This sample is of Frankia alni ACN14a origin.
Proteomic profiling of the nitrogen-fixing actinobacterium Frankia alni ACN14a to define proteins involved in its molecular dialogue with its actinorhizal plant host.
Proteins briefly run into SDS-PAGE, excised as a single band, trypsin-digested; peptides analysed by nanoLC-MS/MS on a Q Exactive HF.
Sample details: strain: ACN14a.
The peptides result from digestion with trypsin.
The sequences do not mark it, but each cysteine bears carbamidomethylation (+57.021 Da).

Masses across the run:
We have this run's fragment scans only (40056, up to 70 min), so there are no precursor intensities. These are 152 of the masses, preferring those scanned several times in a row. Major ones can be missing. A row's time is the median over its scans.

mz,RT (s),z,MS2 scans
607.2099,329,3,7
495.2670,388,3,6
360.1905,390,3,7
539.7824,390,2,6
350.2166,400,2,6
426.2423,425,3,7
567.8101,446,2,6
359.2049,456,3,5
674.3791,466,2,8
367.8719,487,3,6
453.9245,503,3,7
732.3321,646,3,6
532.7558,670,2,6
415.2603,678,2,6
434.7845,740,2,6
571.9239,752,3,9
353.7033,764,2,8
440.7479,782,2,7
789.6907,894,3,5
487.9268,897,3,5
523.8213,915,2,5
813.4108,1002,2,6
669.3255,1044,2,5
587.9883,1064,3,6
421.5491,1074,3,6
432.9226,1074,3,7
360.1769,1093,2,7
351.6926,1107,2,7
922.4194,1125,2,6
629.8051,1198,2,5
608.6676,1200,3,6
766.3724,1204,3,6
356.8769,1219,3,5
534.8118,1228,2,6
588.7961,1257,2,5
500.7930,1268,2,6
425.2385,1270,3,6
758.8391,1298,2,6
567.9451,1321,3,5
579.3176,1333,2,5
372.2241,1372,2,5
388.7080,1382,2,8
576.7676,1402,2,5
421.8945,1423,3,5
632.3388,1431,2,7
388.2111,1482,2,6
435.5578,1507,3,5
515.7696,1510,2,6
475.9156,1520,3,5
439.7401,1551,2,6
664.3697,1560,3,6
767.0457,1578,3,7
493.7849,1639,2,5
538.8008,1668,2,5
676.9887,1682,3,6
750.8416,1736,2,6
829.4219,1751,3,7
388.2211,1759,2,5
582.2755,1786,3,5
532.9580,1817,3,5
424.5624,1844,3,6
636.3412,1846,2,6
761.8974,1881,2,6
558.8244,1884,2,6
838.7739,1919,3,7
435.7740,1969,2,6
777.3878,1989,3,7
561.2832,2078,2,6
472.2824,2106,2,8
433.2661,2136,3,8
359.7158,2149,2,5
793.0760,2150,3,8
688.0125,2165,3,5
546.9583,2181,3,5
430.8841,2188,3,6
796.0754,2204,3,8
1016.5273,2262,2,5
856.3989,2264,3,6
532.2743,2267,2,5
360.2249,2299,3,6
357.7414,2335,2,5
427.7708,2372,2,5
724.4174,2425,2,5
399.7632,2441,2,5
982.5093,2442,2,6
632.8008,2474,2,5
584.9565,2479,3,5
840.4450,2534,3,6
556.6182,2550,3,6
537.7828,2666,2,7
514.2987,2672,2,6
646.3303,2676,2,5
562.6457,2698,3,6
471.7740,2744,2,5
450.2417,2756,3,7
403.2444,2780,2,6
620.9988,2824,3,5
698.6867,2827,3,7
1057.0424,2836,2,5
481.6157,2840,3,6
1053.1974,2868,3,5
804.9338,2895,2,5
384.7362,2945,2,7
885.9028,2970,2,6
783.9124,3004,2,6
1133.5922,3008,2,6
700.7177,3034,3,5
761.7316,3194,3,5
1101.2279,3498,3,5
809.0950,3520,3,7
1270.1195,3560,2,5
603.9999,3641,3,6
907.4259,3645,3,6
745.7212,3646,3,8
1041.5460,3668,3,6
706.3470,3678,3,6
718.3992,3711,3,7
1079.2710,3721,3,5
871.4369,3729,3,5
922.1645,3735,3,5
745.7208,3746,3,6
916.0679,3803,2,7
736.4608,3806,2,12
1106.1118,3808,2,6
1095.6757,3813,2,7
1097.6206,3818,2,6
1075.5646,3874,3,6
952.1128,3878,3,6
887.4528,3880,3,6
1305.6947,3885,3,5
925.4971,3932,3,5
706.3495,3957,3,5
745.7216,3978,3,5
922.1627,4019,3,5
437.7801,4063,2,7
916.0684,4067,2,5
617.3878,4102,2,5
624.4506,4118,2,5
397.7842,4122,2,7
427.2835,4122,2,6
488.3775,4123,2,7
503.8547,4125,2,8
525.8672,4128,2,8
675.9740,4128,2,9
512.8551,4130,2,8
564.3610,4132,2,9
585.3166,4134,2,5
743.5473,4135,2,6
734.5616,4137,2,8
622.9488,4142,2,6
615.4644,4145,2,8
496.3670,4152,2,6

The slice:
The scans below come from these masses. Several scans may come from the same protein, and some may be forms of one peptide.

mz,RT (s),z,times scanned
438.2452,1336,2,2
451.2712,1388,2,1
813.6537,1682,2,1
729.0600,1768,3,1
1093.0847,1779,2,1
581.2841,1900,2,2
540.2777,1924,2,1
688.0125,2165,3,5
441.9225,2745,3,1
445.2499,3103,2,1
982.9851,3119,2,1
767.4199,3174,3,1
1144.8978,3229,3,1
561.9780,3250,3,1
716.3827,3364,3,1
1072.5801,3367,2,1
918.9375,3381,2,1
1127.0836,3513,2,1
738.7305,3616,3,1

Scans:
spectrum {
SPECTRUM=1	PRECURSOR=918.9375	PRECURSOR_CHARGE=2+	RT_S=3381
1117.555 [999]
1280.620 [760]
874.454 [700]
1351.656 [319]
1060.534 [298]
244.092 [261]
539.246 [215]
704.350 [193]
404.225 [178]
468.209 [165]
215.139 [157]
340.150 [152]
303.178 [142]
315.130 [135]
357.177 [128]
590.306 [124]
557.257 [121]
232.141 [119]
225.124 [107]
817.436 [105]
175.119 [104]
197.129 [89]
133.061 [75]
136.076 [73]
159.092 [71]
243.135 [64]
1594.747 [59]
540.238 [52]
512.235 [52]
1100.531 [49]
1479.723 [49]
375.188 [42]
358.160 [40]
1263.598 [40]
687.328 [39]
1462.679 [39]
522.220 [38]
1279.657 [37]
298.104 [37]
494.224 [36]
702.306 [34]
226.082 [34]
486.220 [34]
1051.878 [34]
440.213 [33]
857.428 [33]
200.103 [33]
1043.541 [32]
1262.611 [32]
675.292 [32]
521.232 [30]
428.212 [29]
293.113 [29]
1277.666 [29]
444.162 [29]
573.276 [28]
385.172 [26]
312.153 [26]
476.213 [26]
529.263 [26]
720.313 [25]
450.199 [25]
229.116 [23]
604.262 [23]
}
Ion assignments: Y immonium at 136.076; W immonium at 159.092; y1 at 175.119; internal-QA at 200.103; a2 at 215.139; b2-H2O at 225.124; y2 at 232.141; b2 at 243.135; internal-DQ at 244.092; y3 at 303.178; internal-DQA at 315.130; b3-H2O at 340.150; internal-LDQ at 357.177; b3 at 358.160; y4 at 404.225; internal-LDQA at 428.212; b4-H2O at 468.209; b4 at 486.220; a5 at 529.263; b5-H2O at 539.246; b5 at 557.257; y5-NH3 at 573.276; y5 at 590.306; y6-NH3 at 687.328; b6-H2O at 702.306; y6 at 704.350; y7 at 817.436; y8-NH3 at 857.428; y8 at 874.454; y9 at 1060.534; y10-NH3 at 1100.531; y10 at 1117.555; y11-H2O at 1262.611; y11-NH3 at 1263.598; y11 at 1280.620; y12 at 1351.656; y13-NH3 at 1462.679; y13 at 1479.723; y14 at 1594.747
Proposed sequence: ELDQAYGWGLNWTAGR - very high, 99%
From: Tellurium resistance protein terA (Partial) (terA, Q0RDE9)

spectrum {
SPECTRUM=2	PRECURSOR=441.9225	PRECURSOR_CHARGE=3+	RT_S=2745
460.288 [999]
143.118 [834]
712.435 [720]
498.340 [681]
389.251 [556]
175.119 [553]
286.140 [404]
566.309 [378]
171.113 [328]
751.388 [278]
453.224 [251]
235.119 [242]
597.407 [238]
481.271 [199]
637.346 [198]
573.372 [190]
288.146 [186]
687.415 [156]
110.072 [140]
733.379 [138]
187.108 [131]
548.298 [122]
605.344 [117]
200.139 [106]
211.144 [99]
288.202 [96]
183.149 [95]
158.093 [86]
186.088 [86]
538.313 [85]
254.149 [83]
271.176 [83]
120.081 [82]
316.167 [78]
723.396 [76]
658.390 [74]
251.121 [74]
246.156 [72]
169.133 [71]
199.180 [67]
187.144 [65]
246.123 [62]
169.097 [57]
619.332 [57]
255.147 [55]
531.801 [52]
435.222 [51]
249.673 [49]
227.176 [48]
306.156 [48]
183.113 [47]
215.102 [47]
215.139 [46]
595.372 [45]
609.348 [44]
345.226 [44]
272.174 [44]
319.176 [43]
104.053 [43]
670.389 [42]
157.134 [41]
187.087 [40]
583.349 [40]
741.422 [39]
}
Ion assignments: H immonium at 110.072; F immonium at 120.081; y1-NH3 at 158.093; internal-PA at 169.097; y1 at 175.119; internal-AN at 186.088; internal-TL-CO at 187.144; internal-TL at 215.139; b2 at 235.119; y2-NH3 at 271.176; b3-H2O at 288.146; y2 at 288.202; b3 at 306.156; internal-PAF at 316.167; b6 2+ at 319.176; y3 at 389.251; b4 at 453.224; y4 at 460.288; a5 at 538.313; b5-H2O at 548.298; b5 at 566.309; y5 at 573.372; a6 at 609.348; b6-H2O at 619.332; b6 at 637.346; y6-NH3 at 670.389; y6 at 687.415; a7 at 723.396; b7-H2O at 733.379; y7-NH3 at 741.422; b7 at 751.388
Proposed sequence: HPAFLANIATLR - very high, 99%
From: Flavoprotein domain-containing protein (FRAAL5517, Q0REG0)

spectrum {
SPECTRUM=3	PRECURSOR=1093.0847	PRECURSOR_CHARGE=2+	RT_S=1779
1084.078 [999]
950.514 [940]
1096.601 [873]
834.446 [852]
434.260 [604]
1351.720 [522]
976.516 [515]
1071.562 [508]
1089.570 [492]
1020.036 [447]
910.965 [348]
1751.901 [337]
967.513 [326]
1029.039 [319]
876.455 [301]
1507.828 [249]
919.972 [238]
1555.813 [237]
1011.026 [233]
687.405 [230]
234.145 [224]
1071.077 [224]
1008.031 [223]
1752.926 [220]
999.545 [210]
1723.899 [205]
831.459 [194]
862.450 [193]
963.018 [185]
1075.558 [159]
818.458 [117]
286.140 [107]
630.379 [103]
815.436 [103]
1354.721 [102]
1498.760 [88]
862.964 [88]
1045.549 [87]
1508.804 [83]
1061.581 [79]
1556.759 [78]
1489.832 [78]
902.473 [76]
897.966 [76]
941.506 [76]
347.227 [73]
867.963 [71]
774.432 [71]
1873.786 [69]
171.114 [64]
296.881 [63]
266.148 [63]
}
Ion assignments: b2 at 171.114; y2 at 234.145; internal-PPA at 266.148; b3 at 286.140; y3 at 347.227; y4 at 434.260; y6 at 630.379; y7 at 687.405; y8 at 774.432; y17 2+ at 818.458; y9 at 831.459; b7 at 834.446; b18 2+ at 876.455; b19-H2O 2+ at 910.965; b19 2+ at 919.972; y19-H2O 2+ at 941.506; y19 2+ at 950.514; b20-H2O 2+ at 967.513; b20 2+ at 976.516; y11 at 999.545; y20 2+ at 1008.031; b21-H2O 2+ at 1011.026; b21 2+ at 1020.036; b10-H2O at 1071.562; parent-H2O 2+ at 1084.078; b10 at 1089.570; y12 at 1096.601; y15 at 1351.720; b13 at 1354.721; y16-H2O at 1489.832; b15 at 1498.760; y16 at 1507.828; b18 at 1751.901
Proposed sequence: GIDYTKRPGTPPAGSGPVSLSK - very high, 99%
From: Tellurium resistance protein terA (Partial) (terA, Q0RDE9)

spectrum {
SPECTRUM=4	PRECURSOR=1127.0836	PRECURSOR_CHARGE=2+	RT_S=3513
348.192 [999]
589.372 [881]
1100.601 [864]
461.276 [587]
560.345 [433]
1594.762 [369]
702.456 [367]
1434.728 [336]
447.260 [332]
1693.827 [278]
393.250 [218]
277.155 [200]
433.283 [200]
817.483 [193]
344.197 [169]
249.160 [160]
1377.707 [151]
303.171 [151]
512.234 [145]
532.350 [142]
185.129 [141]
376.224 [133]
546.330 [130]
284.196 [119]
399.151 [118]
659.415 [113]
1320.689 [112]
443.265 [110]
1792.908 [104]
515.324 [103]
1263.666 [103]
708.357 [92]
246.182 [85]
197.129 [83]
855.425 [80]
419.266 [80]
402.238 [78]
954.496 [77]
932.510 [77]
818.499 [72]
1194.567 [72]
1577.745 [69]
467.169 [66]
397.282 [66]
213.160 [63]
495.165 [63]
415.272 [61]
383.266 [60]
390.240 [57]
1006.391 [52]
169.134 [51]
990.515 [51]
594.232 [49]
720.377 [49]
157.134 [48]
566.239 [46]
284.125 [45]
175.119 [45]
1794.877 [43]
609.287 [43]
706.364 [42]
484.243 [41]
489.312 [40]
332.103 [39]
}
Ion assignments: a2 at 157.134; internal-PV-CO at 169.134; b2 at 185.129; internal-PV at 197.129; internal-IV at 213.160; y2 at 246.182; internal-LY-CO at 249.160; internal-LY at 277.155; internal-PAD at 284.125; internal-CGGG at 332.103; internal-PVF at 344.197; b3 at 348.192; y3-NH3 at 376.224; internal-LYI at 390.240; y3 at 393.250; internal-PADD at 399.151; a4 at 433.283; b4-H2O at 443.265; b4 at 461.276; internal-LYIV at 489.312; internal-PADDL at 512.234; a5 at 532.350; b5 at 560.345; y5 at 589.372; internal-PADDLP at 609.287; b6 at 659.415; y6 at 702.456; y7 at 817.483; y8 at 932.510; b10 at 990.515; y10 at 1100.601; y11 at 1263.666; y12 at 1320.689; y13 at 1377.707; y14 at 1434.728; y15-NH3 at 1577.745; y15 at 1594.762; y16 at 1693.827; y17 at 1792.908
Proposed sequence: ALYIVVCGGGYPADDLPVFVK - very high, 99%
From: Flavoprotein domain-containing protein (FRAAL5517, Q0REG0)

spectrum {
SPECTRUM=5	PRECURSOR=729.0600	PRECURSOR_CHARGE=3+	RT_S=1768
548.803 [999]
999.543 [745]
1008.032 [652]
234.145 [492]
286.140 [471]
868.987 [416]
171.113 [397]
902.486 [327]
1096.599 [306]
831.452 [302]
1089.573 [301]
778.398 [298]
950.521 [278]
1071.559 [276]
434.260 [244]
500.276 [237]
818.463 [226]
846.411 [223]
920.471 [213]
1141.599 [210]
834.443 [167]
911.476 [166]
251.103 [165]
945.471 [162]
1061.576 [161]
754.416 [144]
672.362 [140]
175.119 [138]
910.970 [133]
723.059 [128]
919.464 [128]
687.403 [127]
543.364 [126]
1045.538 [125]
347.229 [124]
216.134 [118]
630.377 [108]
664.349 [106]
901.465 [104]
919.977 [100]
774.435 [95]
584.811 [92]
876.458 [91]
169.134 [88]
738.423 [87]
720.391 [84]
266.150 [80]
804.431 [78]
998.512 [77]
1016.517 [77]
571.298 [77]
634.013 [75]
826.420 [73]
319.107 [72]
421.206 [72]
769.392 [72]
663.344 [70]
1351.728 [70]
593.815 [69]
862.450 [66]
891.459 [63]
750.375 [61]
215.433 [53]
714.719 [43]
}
The same neutral mass as scan 3, in a different charge state and at about the same time. Shared peaks include that scan's y8, y9, y11, y12, y15, y17 2+, y19 2+ and y20 2+.
Ion assignments: b2 at 171.113; y2-H2O at 216.134; y2 at 234.145; internal-PPA at 266.150; b3 at 286.140; y3 at 347.229; y4 at 434.260; y11 2+ at 500.276; y12 2+ at 548.803; b11-H2O 2+ at 584.811; b11 2+ at 593.815; y6 at 630.377; y19 3+ at 634.013; y7 at 687.403; parent-H2O 3+ at 723.059; y16 2+ at 754.416; b16-H2O 2+ at 769.392; y8 at 774.435; b16 2+ at 778.398; y17 2+ at 818.463; y9 at 831.452; b7 at 834.443; y18 2+ at 868.987; b18 2+ at 876.458; b19-H2O 2+ at 910.970; b19-H2O 2+ 13C at 911.476; b19 2+ at 919.977; b19 2+ 13C at 920.471; y19 2+ at 950.521; y11 at 999.543; y20 2+ at 1008.032; a10 at 1061.576; b10-H2O at 1071.559; b10 at 1089.573; y12 at 1096.599; y15 at 1351.728
Proposed sequence: GIDYTKRPGTPPAGSGPVSLSK - very high, 99%
From: Tellurium resistance protein terA (Partial) (terA, Q0RDE9)

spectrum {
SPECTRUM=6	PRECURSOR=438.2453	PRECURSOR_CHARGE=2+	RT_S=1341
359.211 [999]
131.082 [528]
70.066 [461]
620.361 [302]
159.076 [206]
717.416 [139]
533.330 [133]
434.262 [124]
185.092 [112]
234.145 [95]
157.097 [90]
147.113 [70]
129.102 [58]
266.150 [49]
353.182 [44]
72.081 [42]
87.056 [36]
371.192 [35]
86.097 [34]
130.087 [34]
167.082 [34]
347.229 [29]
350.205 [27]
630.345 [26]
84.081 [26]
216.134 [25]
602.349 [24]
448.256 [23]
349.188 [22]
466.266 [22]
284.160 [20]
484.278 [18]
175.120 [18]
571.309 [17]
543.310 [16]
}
Ion assignments: P immonium at 70.066; V immonium at 72.081; K-NH3 immonium at 84.081; L/I immonium at 86.097; y1-H2O at 129.102; y1-NH3 at 130.087; a2 at 131.082; y1 at 147.113; internal-PS-CO at 157.097; b2 at 159.076; internal-PS-H2O at 167.082; internal-PS at 185.092; y2-H2O at 216.134; y2 at 234.145; internal-PSV-H2O at 266.150; internal-PSV at 284.160; y3 at 347.229; y7-H2O 2+ at 350.205; y7 2+ at 359.211; internal-PSVS at 371.192; y4 at 434.262; internal-PSVSL at 484.278; y5 at 533.330; internal-PSVSLS at 571.309; y6-H2O at 602.349; y6 at 620.361; y7 at 717.416
Proposed sequence: SAPSVSLSK - very high, 99%
From: Tellurium resistance protein terA (Partial) (terA, Q0RDE9)

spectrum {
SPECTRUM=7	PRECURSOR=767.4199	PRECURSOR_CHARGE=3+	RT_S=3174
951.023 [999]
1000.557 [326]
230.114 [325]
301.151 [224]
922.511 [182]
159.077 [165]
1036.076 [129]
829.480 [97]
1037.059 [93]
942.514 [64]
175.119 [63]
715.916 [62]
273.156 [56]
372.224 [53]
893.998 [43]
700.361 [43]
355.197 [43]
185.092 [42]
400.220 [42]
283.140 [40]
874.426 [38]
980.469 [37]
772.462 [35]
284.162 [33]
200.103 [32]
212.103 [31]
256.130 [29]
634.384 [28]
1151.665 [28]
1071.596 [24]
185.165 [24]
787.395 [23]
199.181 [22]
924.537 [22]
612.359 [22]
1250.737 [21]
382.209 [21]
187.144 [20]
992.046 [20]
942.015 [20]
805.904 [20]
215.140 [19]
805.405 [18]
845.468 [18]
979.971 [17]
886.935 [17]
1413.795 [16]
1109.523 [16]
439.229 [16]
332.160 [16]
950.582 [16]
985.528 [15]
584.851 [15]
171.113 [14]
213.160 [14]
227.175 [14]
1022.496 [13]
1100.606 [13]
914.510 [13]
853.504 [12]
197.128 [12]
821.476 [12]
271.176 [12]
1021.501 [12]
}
Ion assignments: b2 at 159.077; internal-AV at 171.113; y1 at 175.119; internal-AQ at 200.103; b3-H2O at 212.103; b3 at 230.114; a4 at 273.156; b4-H2O at 283.140; b4 at 301.151; a5 at 372.224; b5-H2O at 382.209; b5 at 400.220; b6-H2O at 439.229; y10 2+ at 584.851; y5-NH3 at 612.359; y11 2+ at 634.384; y12 2+ at 715.916; y13 2+ at 772.462; y14 2+ at 829.480; y7-NH3 at 853.504; y15 2+ at 893.998; y16 2+ at 922.511; y8-NH3 at 924.537; y17-H2O 2+ at 942.015; y17-NH3 2+ at 942.514; y17 2+ at 951.023; y18-NH3 2+ at 992.046; y18 2+ at 1000.557; y19 2+ at 1036.076; y20 2+ at 1071.596; y10-NH3 at 1151.665; y11-NH3 at 1250.737; y12-NH3 at 1413.795
Proposed sequence: TGAAVGGENLYVNLAQIGQIRR - very high, 99%
From: Tellurium resistance protein terA (Partial) (terA, Q0RDE9)

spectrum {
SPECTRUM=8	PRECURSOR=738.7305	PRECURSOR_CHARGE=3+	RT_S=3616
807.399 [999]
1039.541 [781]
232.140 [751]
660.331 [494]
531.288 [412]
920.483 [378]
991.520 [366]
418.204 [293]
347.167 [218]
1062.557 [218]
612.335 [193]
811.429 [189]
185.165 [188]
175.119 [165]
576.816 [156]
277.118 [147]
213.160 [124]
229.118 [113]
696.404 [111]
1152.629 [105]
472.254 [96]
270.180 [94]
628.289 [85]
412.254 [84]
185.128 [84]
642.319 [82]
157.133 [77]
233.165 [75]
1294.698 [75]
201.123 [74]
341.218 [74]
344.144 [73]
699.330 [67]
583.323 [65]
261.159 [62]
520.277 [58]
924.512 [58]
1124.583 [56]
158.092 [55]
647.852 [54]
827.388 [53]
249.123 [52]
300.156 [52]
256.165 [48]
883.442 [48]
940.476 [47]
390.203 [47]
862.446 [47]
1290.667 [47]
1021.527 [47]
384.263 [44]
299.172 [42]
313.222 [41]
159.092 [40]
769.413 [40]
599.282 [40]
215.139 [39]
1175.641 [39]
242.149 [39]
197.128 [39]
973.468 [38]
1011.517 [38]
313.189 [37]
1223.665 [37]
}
Ion assignments: internal-LA-CO at 157.133; y1-NH3 at 158.092; y1 at 175.119; internal-LA at 185.128; a2 at 185.165; internal-ID-CO at 201.123; b2 at 213.160; internal-ID at 229.118; y2 at 232.140; internal-LF-CO at 233.165; internal-LGA at 242.149; internal-FE-CO at 249.123; internal-LAA at 256.165; internal-LF at 261.159; b3 at 270.180; internal-FE at 277.118; internal-DLA at 300.156; internal-LGAA at 313.189; a4 at 313.222; b4 at 341.218; internal-DLD at 344.144; y3 at 347.167; a5 at 384.263; internal-LFE at 390.203; b5 at 412.254; y4 at 418.204; y5 at 531.288; b8 at 583.323; y6-H2O at 642.319; y6 at 660.331; b9 at 696.404; y7 at 807.399; b10 at 811.429; y8 at 920.483; b11 at 924.512; y9 at 991.520; b12-H2O at 1021.527; b12 at 1039.541; y10 at 1062.557; b13 at 1152.629; y11 at 1175.641; b14 at 1223.665; y12 at 1290.667; b15 at 1294.698
Proposed sequence: VLGAAGGGIDLDLAALFELADGR - very high, 99%
From: Tellurium resistance protein terA (Partial) (terA, Q0RDE9)

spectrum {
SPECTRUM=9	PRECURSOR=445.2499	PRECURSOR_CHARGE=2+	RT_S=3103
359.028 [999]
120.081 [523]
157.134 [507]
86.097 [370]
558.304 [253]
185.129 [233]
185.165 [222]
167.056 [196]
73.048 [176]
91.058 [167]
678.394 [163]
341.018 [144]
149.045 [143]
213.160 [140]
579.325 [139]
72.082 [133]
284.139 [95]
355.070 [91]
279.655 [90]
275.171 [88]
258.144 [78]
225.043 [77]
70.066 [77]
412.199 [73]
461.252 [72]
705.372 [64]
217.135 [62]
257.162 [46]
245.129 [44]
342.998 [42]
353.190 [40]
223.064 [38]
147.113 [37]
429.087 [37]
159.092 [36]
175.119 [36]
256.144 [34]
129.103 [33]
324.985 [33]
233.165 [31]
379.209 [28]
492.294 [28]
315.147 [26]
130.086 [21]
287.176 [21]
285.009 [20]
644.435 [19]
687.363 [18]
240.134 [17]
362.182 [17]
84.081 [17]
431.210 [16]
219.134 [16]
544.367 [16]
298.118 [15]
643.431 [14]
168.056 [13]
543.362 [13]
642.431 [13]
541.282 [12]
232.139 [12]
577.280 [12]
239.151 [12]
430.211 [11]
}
Ion assignments: P immonium at 70.066; K-NH3 immonium at 84.081; L/I immonium at 86.097; F immonium at 120.081; y1-H2O at 129.103; y1-NH3 at 130.086; y1 at 147.113; a2 at 157.134; W immonium at 159.092; b2 at 185.129; y2-H2O at 257.162; y2-NH3 at 258.144; y2 at 275.171; y4 2+ at 279.655; y5 2+ at 353.190; internal-PWQ at 412.199; internal-FPW at 431.210; y3 at 461.252; y4-NH3 at 541.282; y4 at 558.304; y5 at 705.372
Proposed sequence: ALFPWQK - very high, 99%
From: Flavoprotein domain-containing protein (FRAAL5517, Q0REG0)
Another precursor seems to contribute: VLVSIFGR, 2+, precursor 445.78. Ions: y1 at 175.119; b2 at 213.160; y2 at 232.139; y3 at 379.209; y4 at 492.294; y5 at 579.325; y6 at 678.394

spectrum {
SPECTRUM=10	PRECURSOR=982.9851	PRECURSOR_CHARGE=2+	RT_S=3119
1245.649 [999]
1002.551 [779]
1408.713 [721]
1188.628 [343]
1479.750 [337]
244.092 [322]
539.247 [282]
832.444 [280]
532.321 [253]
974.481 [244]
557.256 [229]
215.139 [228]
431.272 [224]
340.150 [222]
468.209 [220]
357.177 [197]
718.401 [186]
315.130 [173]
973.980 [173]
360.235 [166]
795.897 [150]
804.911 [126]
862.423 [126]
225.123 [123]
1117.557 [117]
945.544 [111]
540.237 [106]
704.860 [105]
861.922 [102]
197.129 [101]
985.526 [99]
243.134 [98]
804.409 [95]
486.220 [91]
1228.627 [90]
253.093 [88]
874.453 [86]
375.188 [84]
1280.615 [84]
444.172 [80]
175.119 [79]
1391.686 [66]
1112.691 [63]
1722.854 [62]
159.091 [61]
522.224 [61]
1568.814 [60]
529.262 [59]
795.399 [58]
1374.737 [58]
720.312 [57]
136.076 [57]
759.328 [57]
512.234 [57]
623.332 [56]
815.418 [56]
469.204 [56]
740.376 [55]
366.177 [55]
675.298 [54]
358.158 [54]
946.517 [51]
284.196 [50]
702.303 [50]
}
Compared with scan 1, this peptide measures about 128.10 Da heavier. Shared peaks include that scan's b2, b3, b4 and b5. Moved by the same mass: that scan's y2 to 360.235 (y3 here), y3 to 431.272 (y4 here), y4 to 532.321 (y5 here), y5 to 718.401 (y6 here), y6 to 832.444 (y7 here).
Ion assignments: Y immonium at 136.076; W immonium at 159.091; a2 at 215.139; b2-H2O at 225.123; b2 at 243.134; internal-DQ at 244.092; internal-DQA at 315.130; b3-H2O at 340.150; internal-LDQ at 357.177; b3 at 358.158; y3 at 360.235; y4 at 431.272; b4-H2O at 468.209; b4 at 486.220; a5 at 529.262; y5 at 532.321; b5-H2O at 539.247; b5 at 557.256; y11 2+ at 623.332; b6-H2O at 702.303; y12 2+ at 704.860; y6 at 718.401; y13 2+ at 740.376; b7-H2O at 759.328; y14-H2O 2+ at 795.399; y14-NH3 2+ at 795.897; y14 2+ at 804.409; y14 2+ 13C at 804.911; y7-NH3 at 815.418; y7 at 832.444; y15 2+ at 861.922; y15 2+ 13C at 862.423; parent-H2O 2+ at 973.980; parent-H2O 2+ 13C at 974.481; y9-NH3 at 985.526; y9 at 1002.551; y10 at 1188.628; y11-NH3 at 1228.627; y11 at 1245.649; y12-NH3 at 1391.686; y12 at 1408.713; y13 at 1479.750
Proposed sequence: ELDQAYGWGLNWTAGRK - very high, 99%
From: Tellurium resistance protein terA (Partial) (terA, Q0RDE9)

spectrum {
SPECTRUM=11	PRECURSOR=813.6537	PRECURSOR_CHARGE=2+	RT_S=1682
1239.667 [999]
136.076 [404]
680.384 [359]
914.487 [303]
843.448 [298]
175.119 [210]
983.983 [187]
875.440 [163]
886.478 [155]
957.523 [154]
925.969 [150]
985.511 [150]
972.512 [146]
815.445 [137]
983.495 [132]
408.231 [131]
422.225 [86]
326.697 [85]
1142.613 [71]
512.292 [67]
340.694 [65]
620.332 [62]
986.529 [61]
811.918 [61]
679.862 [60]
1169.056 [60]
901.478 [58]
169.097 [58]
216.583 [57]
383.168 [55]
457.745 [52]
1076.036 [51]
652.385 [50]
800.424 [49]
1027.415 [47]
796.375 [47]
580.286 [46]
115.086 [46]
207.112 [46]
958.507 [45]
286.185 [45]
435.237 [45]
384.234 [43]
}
Ion assignments: -
Proposed sequence: unassigned

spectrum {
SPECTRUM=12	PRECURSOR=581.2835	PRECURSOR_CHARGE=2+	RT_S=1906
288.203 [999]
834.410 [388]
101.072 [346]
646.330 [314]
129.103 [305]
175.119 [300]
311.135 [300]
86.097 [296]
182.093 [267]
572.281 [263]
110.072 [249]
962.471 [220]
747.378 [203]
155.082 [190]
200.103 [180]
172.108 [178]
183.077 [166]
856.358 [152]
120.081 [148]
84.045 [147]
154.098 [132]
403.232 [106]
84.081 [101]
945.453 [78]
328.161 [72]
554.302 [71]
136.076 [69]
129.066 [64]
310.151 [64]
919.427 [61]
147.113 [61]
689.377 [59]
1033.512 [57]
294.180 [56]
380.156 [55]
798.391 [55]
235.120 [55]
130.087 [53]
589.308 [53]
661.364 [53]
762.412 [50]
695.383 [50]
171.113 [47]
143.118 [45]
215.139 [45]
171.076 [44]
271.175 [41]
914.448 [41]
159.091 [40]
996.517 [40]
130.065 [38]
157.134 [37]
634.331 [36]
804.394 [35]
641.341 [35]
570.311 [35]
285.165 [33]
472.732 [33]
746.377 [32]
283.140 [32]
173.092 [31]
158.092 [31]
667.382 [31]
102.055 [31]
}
Ion assignments: Q-NH3 immonium at 84.045; L/I immonium at 86.097; a1 at 101.072; y1-NH3 at 158.092; W immonium at 159.091; a2 at 172.108; y1 at 175.119; b2-H2O at 182.093; b2-NH3 at 183.077; b2 at 200.103; y2-NH3 at 271.175; y2 at 288.203; b3-H2O at 310.151; b3-NH3 at 311.135; b3 at 328.161; y3 at 403.232; y8-H2O 2+ at 472.732; parent-H2O 2+ at 572.281; y4 at 589.308; y5 at 646.330; y6 at 747.378; y7 at 834.410; b8-H2O at 856.358; y8 at 962.471; y9 at 1033.512
Proposed sequence: QAQSTGWDIR - very high, 99%
From: Flavoprotein domain-containing protein (FRAAL5517, Q0REG0)

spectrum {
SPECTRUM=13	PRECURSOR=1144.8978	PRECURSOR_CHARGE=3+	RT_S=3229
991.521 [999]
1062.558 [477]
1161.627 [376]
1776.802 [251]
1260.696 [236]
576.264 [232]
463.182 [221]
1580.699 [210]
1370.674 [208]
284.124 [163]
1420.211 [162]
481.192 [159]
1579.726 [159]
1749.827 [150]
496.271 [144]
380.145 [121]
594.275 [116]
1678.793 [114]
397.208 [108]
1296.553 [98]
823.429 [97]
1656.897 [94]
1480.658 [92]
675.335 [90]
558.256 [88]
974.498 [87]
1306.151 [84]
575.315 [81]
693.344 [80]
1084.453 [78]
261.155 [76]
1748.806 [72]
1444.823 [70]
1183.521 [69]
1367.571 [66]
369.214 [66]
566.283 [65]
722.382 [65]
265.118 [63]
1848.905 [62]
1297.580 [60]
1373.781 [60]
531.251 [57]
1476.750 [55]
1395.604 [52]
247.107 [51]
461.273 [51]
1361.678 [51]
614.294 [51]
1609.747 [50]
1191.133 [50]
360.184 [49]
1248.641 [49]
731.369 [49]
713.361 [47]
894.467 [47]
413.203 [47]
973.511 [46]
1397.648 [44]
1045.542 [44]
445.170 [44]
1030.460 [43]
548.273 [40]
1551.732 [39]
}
Ion assignments: internal-YT-H2O at 247.107; y2 at 261.155; internal-YT at 265.118; internal-PDA at 284.124; b3 at 380.145; internal-PDAI at 397.208; y4 at 461.273; b4-H2O at 463.182; b4 at 481.192; a5 at 566.283; y5 at 575.315; b5-H2O at 576.264; b5 at 594.275; b6-H2O at 675.335; b6 at 693.344; y6 at 722.382; y7 at 823.429; y8 at 894.467; y9-H2O at 973.511; y9-NH3 at 974.498; y9 at 991.521; b18 2+ at 1030.460; y10-NH3 at 1045.542; y10 at 1062.558; y11 at 1161.627; y22 2+ at 1191.133; y23 2+ at 1248.641; y12 at 1260.696; y24 2+ at 1306.151; y25-H2O 2+ at 1361.678; y25 2+ at 1370.674; y13 at 1373.781; y26 2+ at 1420.211; y14 at 1444.823; y27 2+ at 1476.750; y16 at 1656.897; a15 at 1748.806; b15 at 1776.802
Proposed sequence: SEYTLVEDDNEERPVPDAIVVAPATFNTVNK - very high, 99%
From: Flavoprotein domain-containing protein (FRAAL5517, Q0REG0)

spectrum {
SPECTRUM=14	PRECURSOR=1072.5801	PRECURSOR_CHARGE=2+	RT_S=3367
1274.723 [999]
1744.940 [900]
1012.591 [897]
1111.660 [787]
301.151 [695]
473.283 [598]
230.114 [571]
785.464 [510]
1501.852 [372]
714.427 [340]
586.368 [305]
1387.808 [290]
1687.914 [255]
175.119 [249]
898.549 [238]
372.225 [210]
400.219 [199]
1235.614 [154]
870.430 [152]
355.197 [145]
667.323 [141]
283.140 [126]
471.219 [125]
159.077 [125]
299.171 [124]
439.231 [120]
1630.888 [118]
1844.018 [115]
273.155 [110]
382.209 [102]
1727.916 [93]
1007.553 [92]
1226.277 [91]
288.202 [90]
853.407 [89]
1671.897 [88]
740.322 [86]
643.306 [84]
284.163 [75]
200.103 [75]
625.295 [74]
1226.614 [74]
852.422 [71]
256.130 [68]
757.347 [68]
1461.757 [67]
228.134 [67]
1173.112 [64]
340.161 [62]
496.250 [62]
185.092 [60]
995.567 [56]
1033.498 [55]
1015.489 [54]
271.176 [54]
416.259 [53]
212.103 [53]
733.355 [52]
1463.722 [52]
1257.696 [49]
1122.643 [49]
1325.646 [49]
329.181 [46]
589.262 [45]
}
Compared with scan 7, the neutral mass is about 156.09 Da lighter. Shared peaks include scan 7's b2, b3, b4, b5 and y1.
Ion assignments: b2 at 159.077; y1 at 175.119; internal-AQ at 200.103; b3-H2O at 212.103; internal-NL at 228.134; b3 at 230.114; y2-NH3 at 271.176; a4 at 273.155; b4-H2O at 283.140; y2 at 288.202; internal-NLA at 299.171; b4 at 301.151; a5 at 372.225; b5-H2O at 382.209; b5 at 400.219; y3 at 416.259; b6-H2O at 439.231; y4 at 473.283; b7-H2O at 496.250; y5 at 586.368; b8-H2O at 625.295; b8 at 643.306; y6 at 714.427; b9-NH3 at 740.322; b9 at 757.347; y7 at 785.464; b10-H2O at 852.422; b10-NH3 at 853.407; b10 at 870.430; y8 at 898.549; y9-NH3 at 995.567; y9 at 1012.591; b11-H2O at 1015.489; b11 at 1033.498; y10 at 1111.660; y11-NH3 at 1257.696; y11 at 1274.723; y12 at 1387.808; y13 at 1501.852; y14 at 1630.888; y15 at 1687.914; y16-NH3 at 1727.916; y16 at 1744.940; y17 at 1844.018
Proposed sequence: TGAAVGGENLYVNLAQIGQIR - very high, 99%
From: Tellurium resistance protein terA (Partial) (terA, Q0RDE9)

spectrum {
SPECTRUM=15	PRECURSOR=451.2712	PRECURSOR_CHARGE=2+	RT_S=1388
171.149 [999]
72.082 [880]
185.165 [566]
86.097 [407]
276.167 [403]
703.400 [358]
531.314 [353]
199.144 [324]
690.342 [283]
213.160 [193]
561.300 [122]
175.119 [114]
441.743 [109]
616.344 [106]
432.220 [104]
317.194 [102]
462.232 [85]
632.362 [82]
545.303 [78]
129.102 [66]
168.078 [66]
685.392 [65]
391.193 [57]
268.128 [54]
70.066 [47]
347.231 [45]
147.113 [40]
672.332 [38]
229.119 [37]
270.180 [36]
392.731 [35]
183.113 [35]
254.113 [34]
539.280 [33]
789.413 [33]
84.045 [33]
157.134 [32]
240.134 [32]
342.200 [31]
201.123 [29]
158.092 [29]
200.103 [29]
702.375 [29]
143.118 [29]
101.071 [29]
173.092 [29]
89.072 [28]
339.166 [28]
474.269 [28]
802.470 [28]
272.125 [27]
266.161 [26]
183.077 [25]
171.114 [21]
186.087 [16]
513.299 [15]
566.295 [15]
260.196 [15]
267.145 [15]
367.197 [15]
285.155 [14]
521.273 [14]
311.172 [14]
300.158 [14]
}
Ion assignments: P immonium at 70.066; V immonium at 72.082; L/I immonium at 86.097; y1-H2O at 129.102; internal-VA-CO at 143.118; y1 at 147.113; internal-VA at 171.114; a2 at 171.149; internal-AT at 173.092; internal-SL-H2O at 183.113; b2 at 199.144; internal-SL at 201.123; internal-PSS-H2O at 254.113; y2 at 260.196; y5 2+ at 266.161; b3 at 270.180; internal-PSS at 272.125; y3 at 347.231; y8-H2O 2+ at 392.731; y5-H2O at 513.299; y5 at 531.314; y6 at 632.362; y7-H2O at 685.392; y7 at 703.400; y8 at 802.470
Proposed sequence: VVATPSSLK - very high, 99%
From: Flavoprotein domain-containing protein (FRAAL5517, Q0REG0)
Another precursor seems to contribute: LVEVADTR, 2+, precursor 451.75. Ions: y1 at 175.119; b2 at 213.160; y2 at 276.167; b3 at 342.200; y3 at 391.193; y4 at 462.232; y5 at 561.300; y6 at 690.342; y7 at 789.413

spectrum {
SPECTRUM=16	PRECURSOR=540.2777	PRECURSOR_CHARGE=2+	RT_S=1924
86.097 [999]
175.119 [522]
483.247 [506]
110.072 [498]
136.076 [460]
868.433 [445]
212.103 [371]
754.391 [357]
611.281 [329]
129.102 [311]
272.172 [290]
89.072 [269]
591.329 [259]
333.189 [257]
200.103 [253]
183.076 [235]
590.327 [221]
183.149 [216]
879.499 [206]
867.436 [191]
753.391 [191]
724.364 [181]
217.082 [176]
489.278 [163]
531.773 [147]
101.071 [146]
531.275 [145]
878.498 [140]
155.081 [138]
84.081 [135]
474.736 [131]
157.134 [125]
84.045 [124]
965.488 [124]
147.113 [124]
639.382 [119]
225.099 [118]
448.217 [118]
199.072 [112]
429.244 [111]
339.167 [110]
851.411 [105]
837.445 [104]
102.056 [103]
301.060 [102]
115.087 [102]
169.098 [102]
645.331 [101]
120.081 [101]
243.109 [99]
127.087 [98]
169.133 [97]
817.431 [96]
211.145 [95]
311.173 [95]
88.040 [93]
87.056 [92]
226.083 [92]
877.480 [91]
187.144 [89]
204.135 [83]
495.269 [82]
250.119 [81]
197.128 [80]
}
Ion assignments: Q-NH3 immonium at 84.045; L/I immonium at 86.097; N immonium at 87.056; D immonium at 88.040; a1 at 101.071; Y immonium at 136.076; y1 at 175.119; b2-H2O at 225.099; b2-NH3 at 226.083; b2 at 243.109; y3 at 333.189; b3-NH3 at 339.167; y4 at 448.217; parent-H2O 2+ at 531.275; parent-NH3 2+ at 531.773; y5 at 611.281; y6 at 724.364; y7 at 837.445
Proposed sequence: QNLLYDGTR - very high, 99%
From: HTH cro/C1-type domain-containing protein (FRAAL6593, Q0RBH0)

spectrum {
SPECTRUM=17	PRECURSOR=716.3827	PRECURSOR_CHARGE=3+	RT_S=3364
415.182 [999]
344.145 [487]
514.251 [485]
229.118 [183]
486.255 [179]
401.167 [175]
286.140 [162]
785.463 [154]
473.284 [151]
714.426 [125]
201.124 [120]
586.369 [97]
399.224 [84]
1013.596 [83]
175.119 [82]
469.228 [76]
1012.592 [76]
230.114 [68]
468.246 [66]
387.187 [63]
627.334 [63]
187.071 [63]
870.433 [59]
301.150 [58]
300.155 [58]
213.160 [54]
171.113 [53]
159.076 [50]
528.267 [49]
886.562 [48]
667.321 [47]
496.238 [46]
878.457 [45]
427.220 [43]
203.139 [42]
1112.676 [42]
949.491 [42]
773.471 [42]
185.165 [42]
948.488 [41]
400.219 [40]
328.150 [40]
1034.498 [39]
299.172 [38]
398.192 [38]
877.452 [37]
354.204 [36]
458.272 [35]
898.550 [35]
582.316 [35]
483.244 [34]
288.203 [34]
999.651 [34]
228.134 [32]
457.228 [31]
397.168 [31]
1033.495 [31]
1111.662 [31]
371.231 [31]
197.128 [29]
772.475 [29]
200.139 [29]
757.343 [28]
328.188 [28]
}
Ion assignments: b2 at 159.076; y1 at 175.119; internal-AVG at 228.134; b3 at 230.114; y2 at 288.203; internal-NLA at 299.172; b4 at 301.150; b5 at 400.219; y4 at 473.284; y5 at 586.369; y6 at 714.426; b9 at 757.343; y7 at 785.463; b10 at 870.433; y8 at 898.550; y9 at 1012.592; y9 13C at 1013.596; b11 at 1033.495; b11 13C at 1034.498; y10 at 1111.662
Proposed sequence: TGAAVGGENLYVNLAQIGQIR selected as M+3 - moderate, 80%
From: Tellurium resistance protein terA (Partial) (terA, Q0RDE9), if the peptide is right

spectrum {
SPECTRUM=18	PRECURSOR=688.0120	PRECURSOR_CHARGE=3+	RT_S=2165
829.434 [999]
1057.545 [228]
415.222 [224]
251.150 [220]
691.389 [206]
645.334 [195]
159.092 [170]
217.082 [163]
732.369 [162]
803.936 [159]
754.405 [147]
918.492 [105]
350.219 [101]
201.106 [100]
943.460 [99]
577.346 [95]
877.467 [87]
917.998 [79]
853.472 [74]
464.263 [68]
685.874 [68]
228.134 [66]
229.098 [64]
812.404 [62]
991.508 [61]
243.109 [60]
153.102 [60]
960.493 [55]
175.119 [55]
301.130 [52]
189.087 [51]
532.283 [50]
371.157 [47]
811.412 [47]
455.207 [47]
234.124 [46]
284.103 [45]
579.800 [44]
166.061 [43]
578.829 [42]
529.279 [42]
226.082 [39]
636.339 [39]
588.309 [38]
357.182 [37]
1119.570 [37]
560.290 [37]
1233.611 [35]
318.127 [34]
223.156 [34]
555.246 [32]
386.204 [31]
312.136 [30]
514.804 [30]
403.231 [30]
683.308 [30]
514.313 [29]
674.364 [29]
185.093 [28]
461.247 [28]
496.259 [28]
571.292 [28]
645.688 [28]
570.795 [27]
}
Ion assignments: W immonium at 159.092; a2 at 223.156; internal-GGQ at 243.109; b2 at 251.150; b3 at 350.219; y3-NH3 at 386.204; y3 at 403.231; b4 at 464.263; b8 2+ at 496.259; b9 2+ at 560.290; b5 at 577.346; y5 at 588.309; y6 at 645.334; b6-NH3 at 674.364; b6 at 691.389; y7 at 732.369; y8-H2O at 811.412; b7 at 877.467; y9 at 943.460; b8 at 991.508; b9 at 1119.570; b10 at 1233.611
Proposed sequence: LHVNLNWNQNPSGGQQQK - very high, 99%
From: Tellurium resistance protein terA (Partial) (terA, Q0RDE9)

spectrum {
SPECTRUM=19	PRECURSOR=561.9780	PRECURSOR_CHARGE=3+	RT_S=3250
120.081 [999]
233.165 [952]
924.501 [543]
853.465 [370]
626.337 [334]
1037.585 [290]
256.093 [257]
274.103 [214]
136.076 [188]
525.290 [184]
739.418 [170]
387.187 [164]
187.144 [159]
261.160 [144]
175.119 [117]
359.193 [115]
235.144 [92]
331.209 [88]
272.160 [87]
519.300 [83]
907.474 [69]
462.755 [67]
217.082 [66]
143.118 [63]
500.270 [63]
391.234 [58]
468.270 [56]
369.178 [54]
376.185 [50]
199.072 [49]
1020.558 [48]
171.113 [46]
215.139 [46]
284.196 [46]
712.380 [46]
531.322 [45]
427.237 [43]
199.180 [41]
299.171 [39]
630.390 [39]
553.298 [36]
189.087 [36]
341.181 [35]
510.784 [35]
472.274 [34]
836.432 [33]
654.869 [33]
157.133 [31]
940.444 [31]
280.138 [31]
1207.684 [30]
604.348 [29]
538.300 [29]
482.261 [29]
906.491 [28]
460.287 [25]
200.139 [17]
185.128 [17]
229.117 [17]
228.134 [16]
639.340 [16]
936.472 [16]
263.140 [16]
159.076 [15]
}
Ion assignments: F immonium at 120.081; internal-GL-CO at 143.118; internal-LA-CO at 157.133; internal-TG at 159.076; internal-GL at 171.113; y1 at 175.119; internal-LA at 185.128; internal-LT-CO at 187.144; internal-DT-CO at 189.087; internal-DT-H2O at 199.072; internal-NL-CO at 200.139; internal-LT at 215.139; internal-DT at 217.082; internal-NL at 228.134; internal-ID at 229.117; a2 at 233.165; internal-DTG-H2O at 256.093; b2 at 261.160; internal-TGL at 272.160; internal-DTG at 274.103; internal-GLL at 284.196; internal-LAN at 299.171; y3 at 331.209; b3 at 376.185; internal-IDTG at 387.187; y8 2+ at 427.237; y9 2+ at 462.755; y4 at 468.270; y10-NH3 2+ at 510.784; y10 2+ at 519.300; y5 at 525.290; y12 2+ at 604.348; y6 at 626.337; y13 2+ at 654.869; y14 2+ at 712.380; y7 at 739.418; y8-NH3 at 836.432; y8 at 853.465; y9-H2O at 906.491; y9-NH3 at 907.474; y9 at 924.501; y10-NH3 at 1020.558; y10 at 1037.585; y12 at 1207.684
Proposed sequence: FIDTGLLANLTGHGVR - very high, 99%
From: Flavoprotein domain-containing protein (FRAAL5517, Q0REG0)

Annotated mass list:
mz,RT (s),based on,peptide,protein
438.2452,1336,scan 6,SAPSVSLSK,terA
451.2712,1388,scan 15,VVATPSSLK,Flavoprotein domain-containing protein (Q0REG0)
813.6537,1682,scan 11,unknown,-
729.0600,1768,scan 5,GIDYTKRPGTPPAGSGPVSLSK,terA
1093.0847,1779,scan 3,GIDYTKRPGTPPAGSGPVSLSK,terA
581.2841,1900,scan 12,QAQSTGWDIR,Flavoprotein domain-containing protein (Q0REG0)
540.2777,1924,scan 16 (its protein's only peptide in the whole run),QNLLYDGTR,HTH cro/C1-type domain-containing protein (Q0RBH0) (rests on one peptide)
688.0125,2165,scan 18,LHVNLNWNQNPSGGQQQK,terA
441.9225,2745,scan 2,HPAFLANIATLR,Flavoprotein domain-containing protein (Q0REG0)
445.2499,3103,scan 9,ALFPWQK,Flavoprotein domain-containing protein (Q0REG0)
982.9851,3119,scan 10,ELDQAYGWGLNWTAGRK,terA
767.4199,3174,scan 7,TGAAVGGENLYVNLAQIGQIRR,terA
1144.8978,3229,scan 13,SEYTLVEDDNEERPVPDAIVVAPATFNTVNK,Flavoprotein domain-containing protein (Q0REG0)
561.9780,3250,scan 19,FIDTGLLANLTGHGVR,Flavoprotein domain-containing protein (Q0REG0)
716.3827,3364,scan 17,TGAAVGGENLYVNLAQIGQIR selected as M+3 (uncertain),"terA, if the peptide is right"
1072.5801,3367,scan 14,TGAAVGGENLYVNLAQIGQIR,terA
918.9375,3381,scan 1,ELDQAYGWGLNWTAGR,terA
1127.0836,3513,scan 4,ALYIVVCGGGYPADDLPVFVK,Flavoprotein domain-containing protein (Q0REG0)
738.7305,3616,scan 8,VLGAAGGGIDLDLAALFELADGR,terA

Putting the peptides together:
- Scans 1, 3, 5, 6, 7, 8, 10, 14 and 18: 8 peptides of Tellurium resistance protein terA (Partial) (terA, Q0RDE9). These scans cover residues 2-23, 29-37, 44-61, 68-90, 118-139 and 210-226 of its 226 residues. Scan 17 may belong here too.
- Scans 2, 4, 9, 12, 13, 15 and 19: 7 peptides of Flavoprotein domain-containing protein (FRAAL5517, Q0REG0). These scans cover residues 7-93, 130-141 and 167-173 of its 184 residues.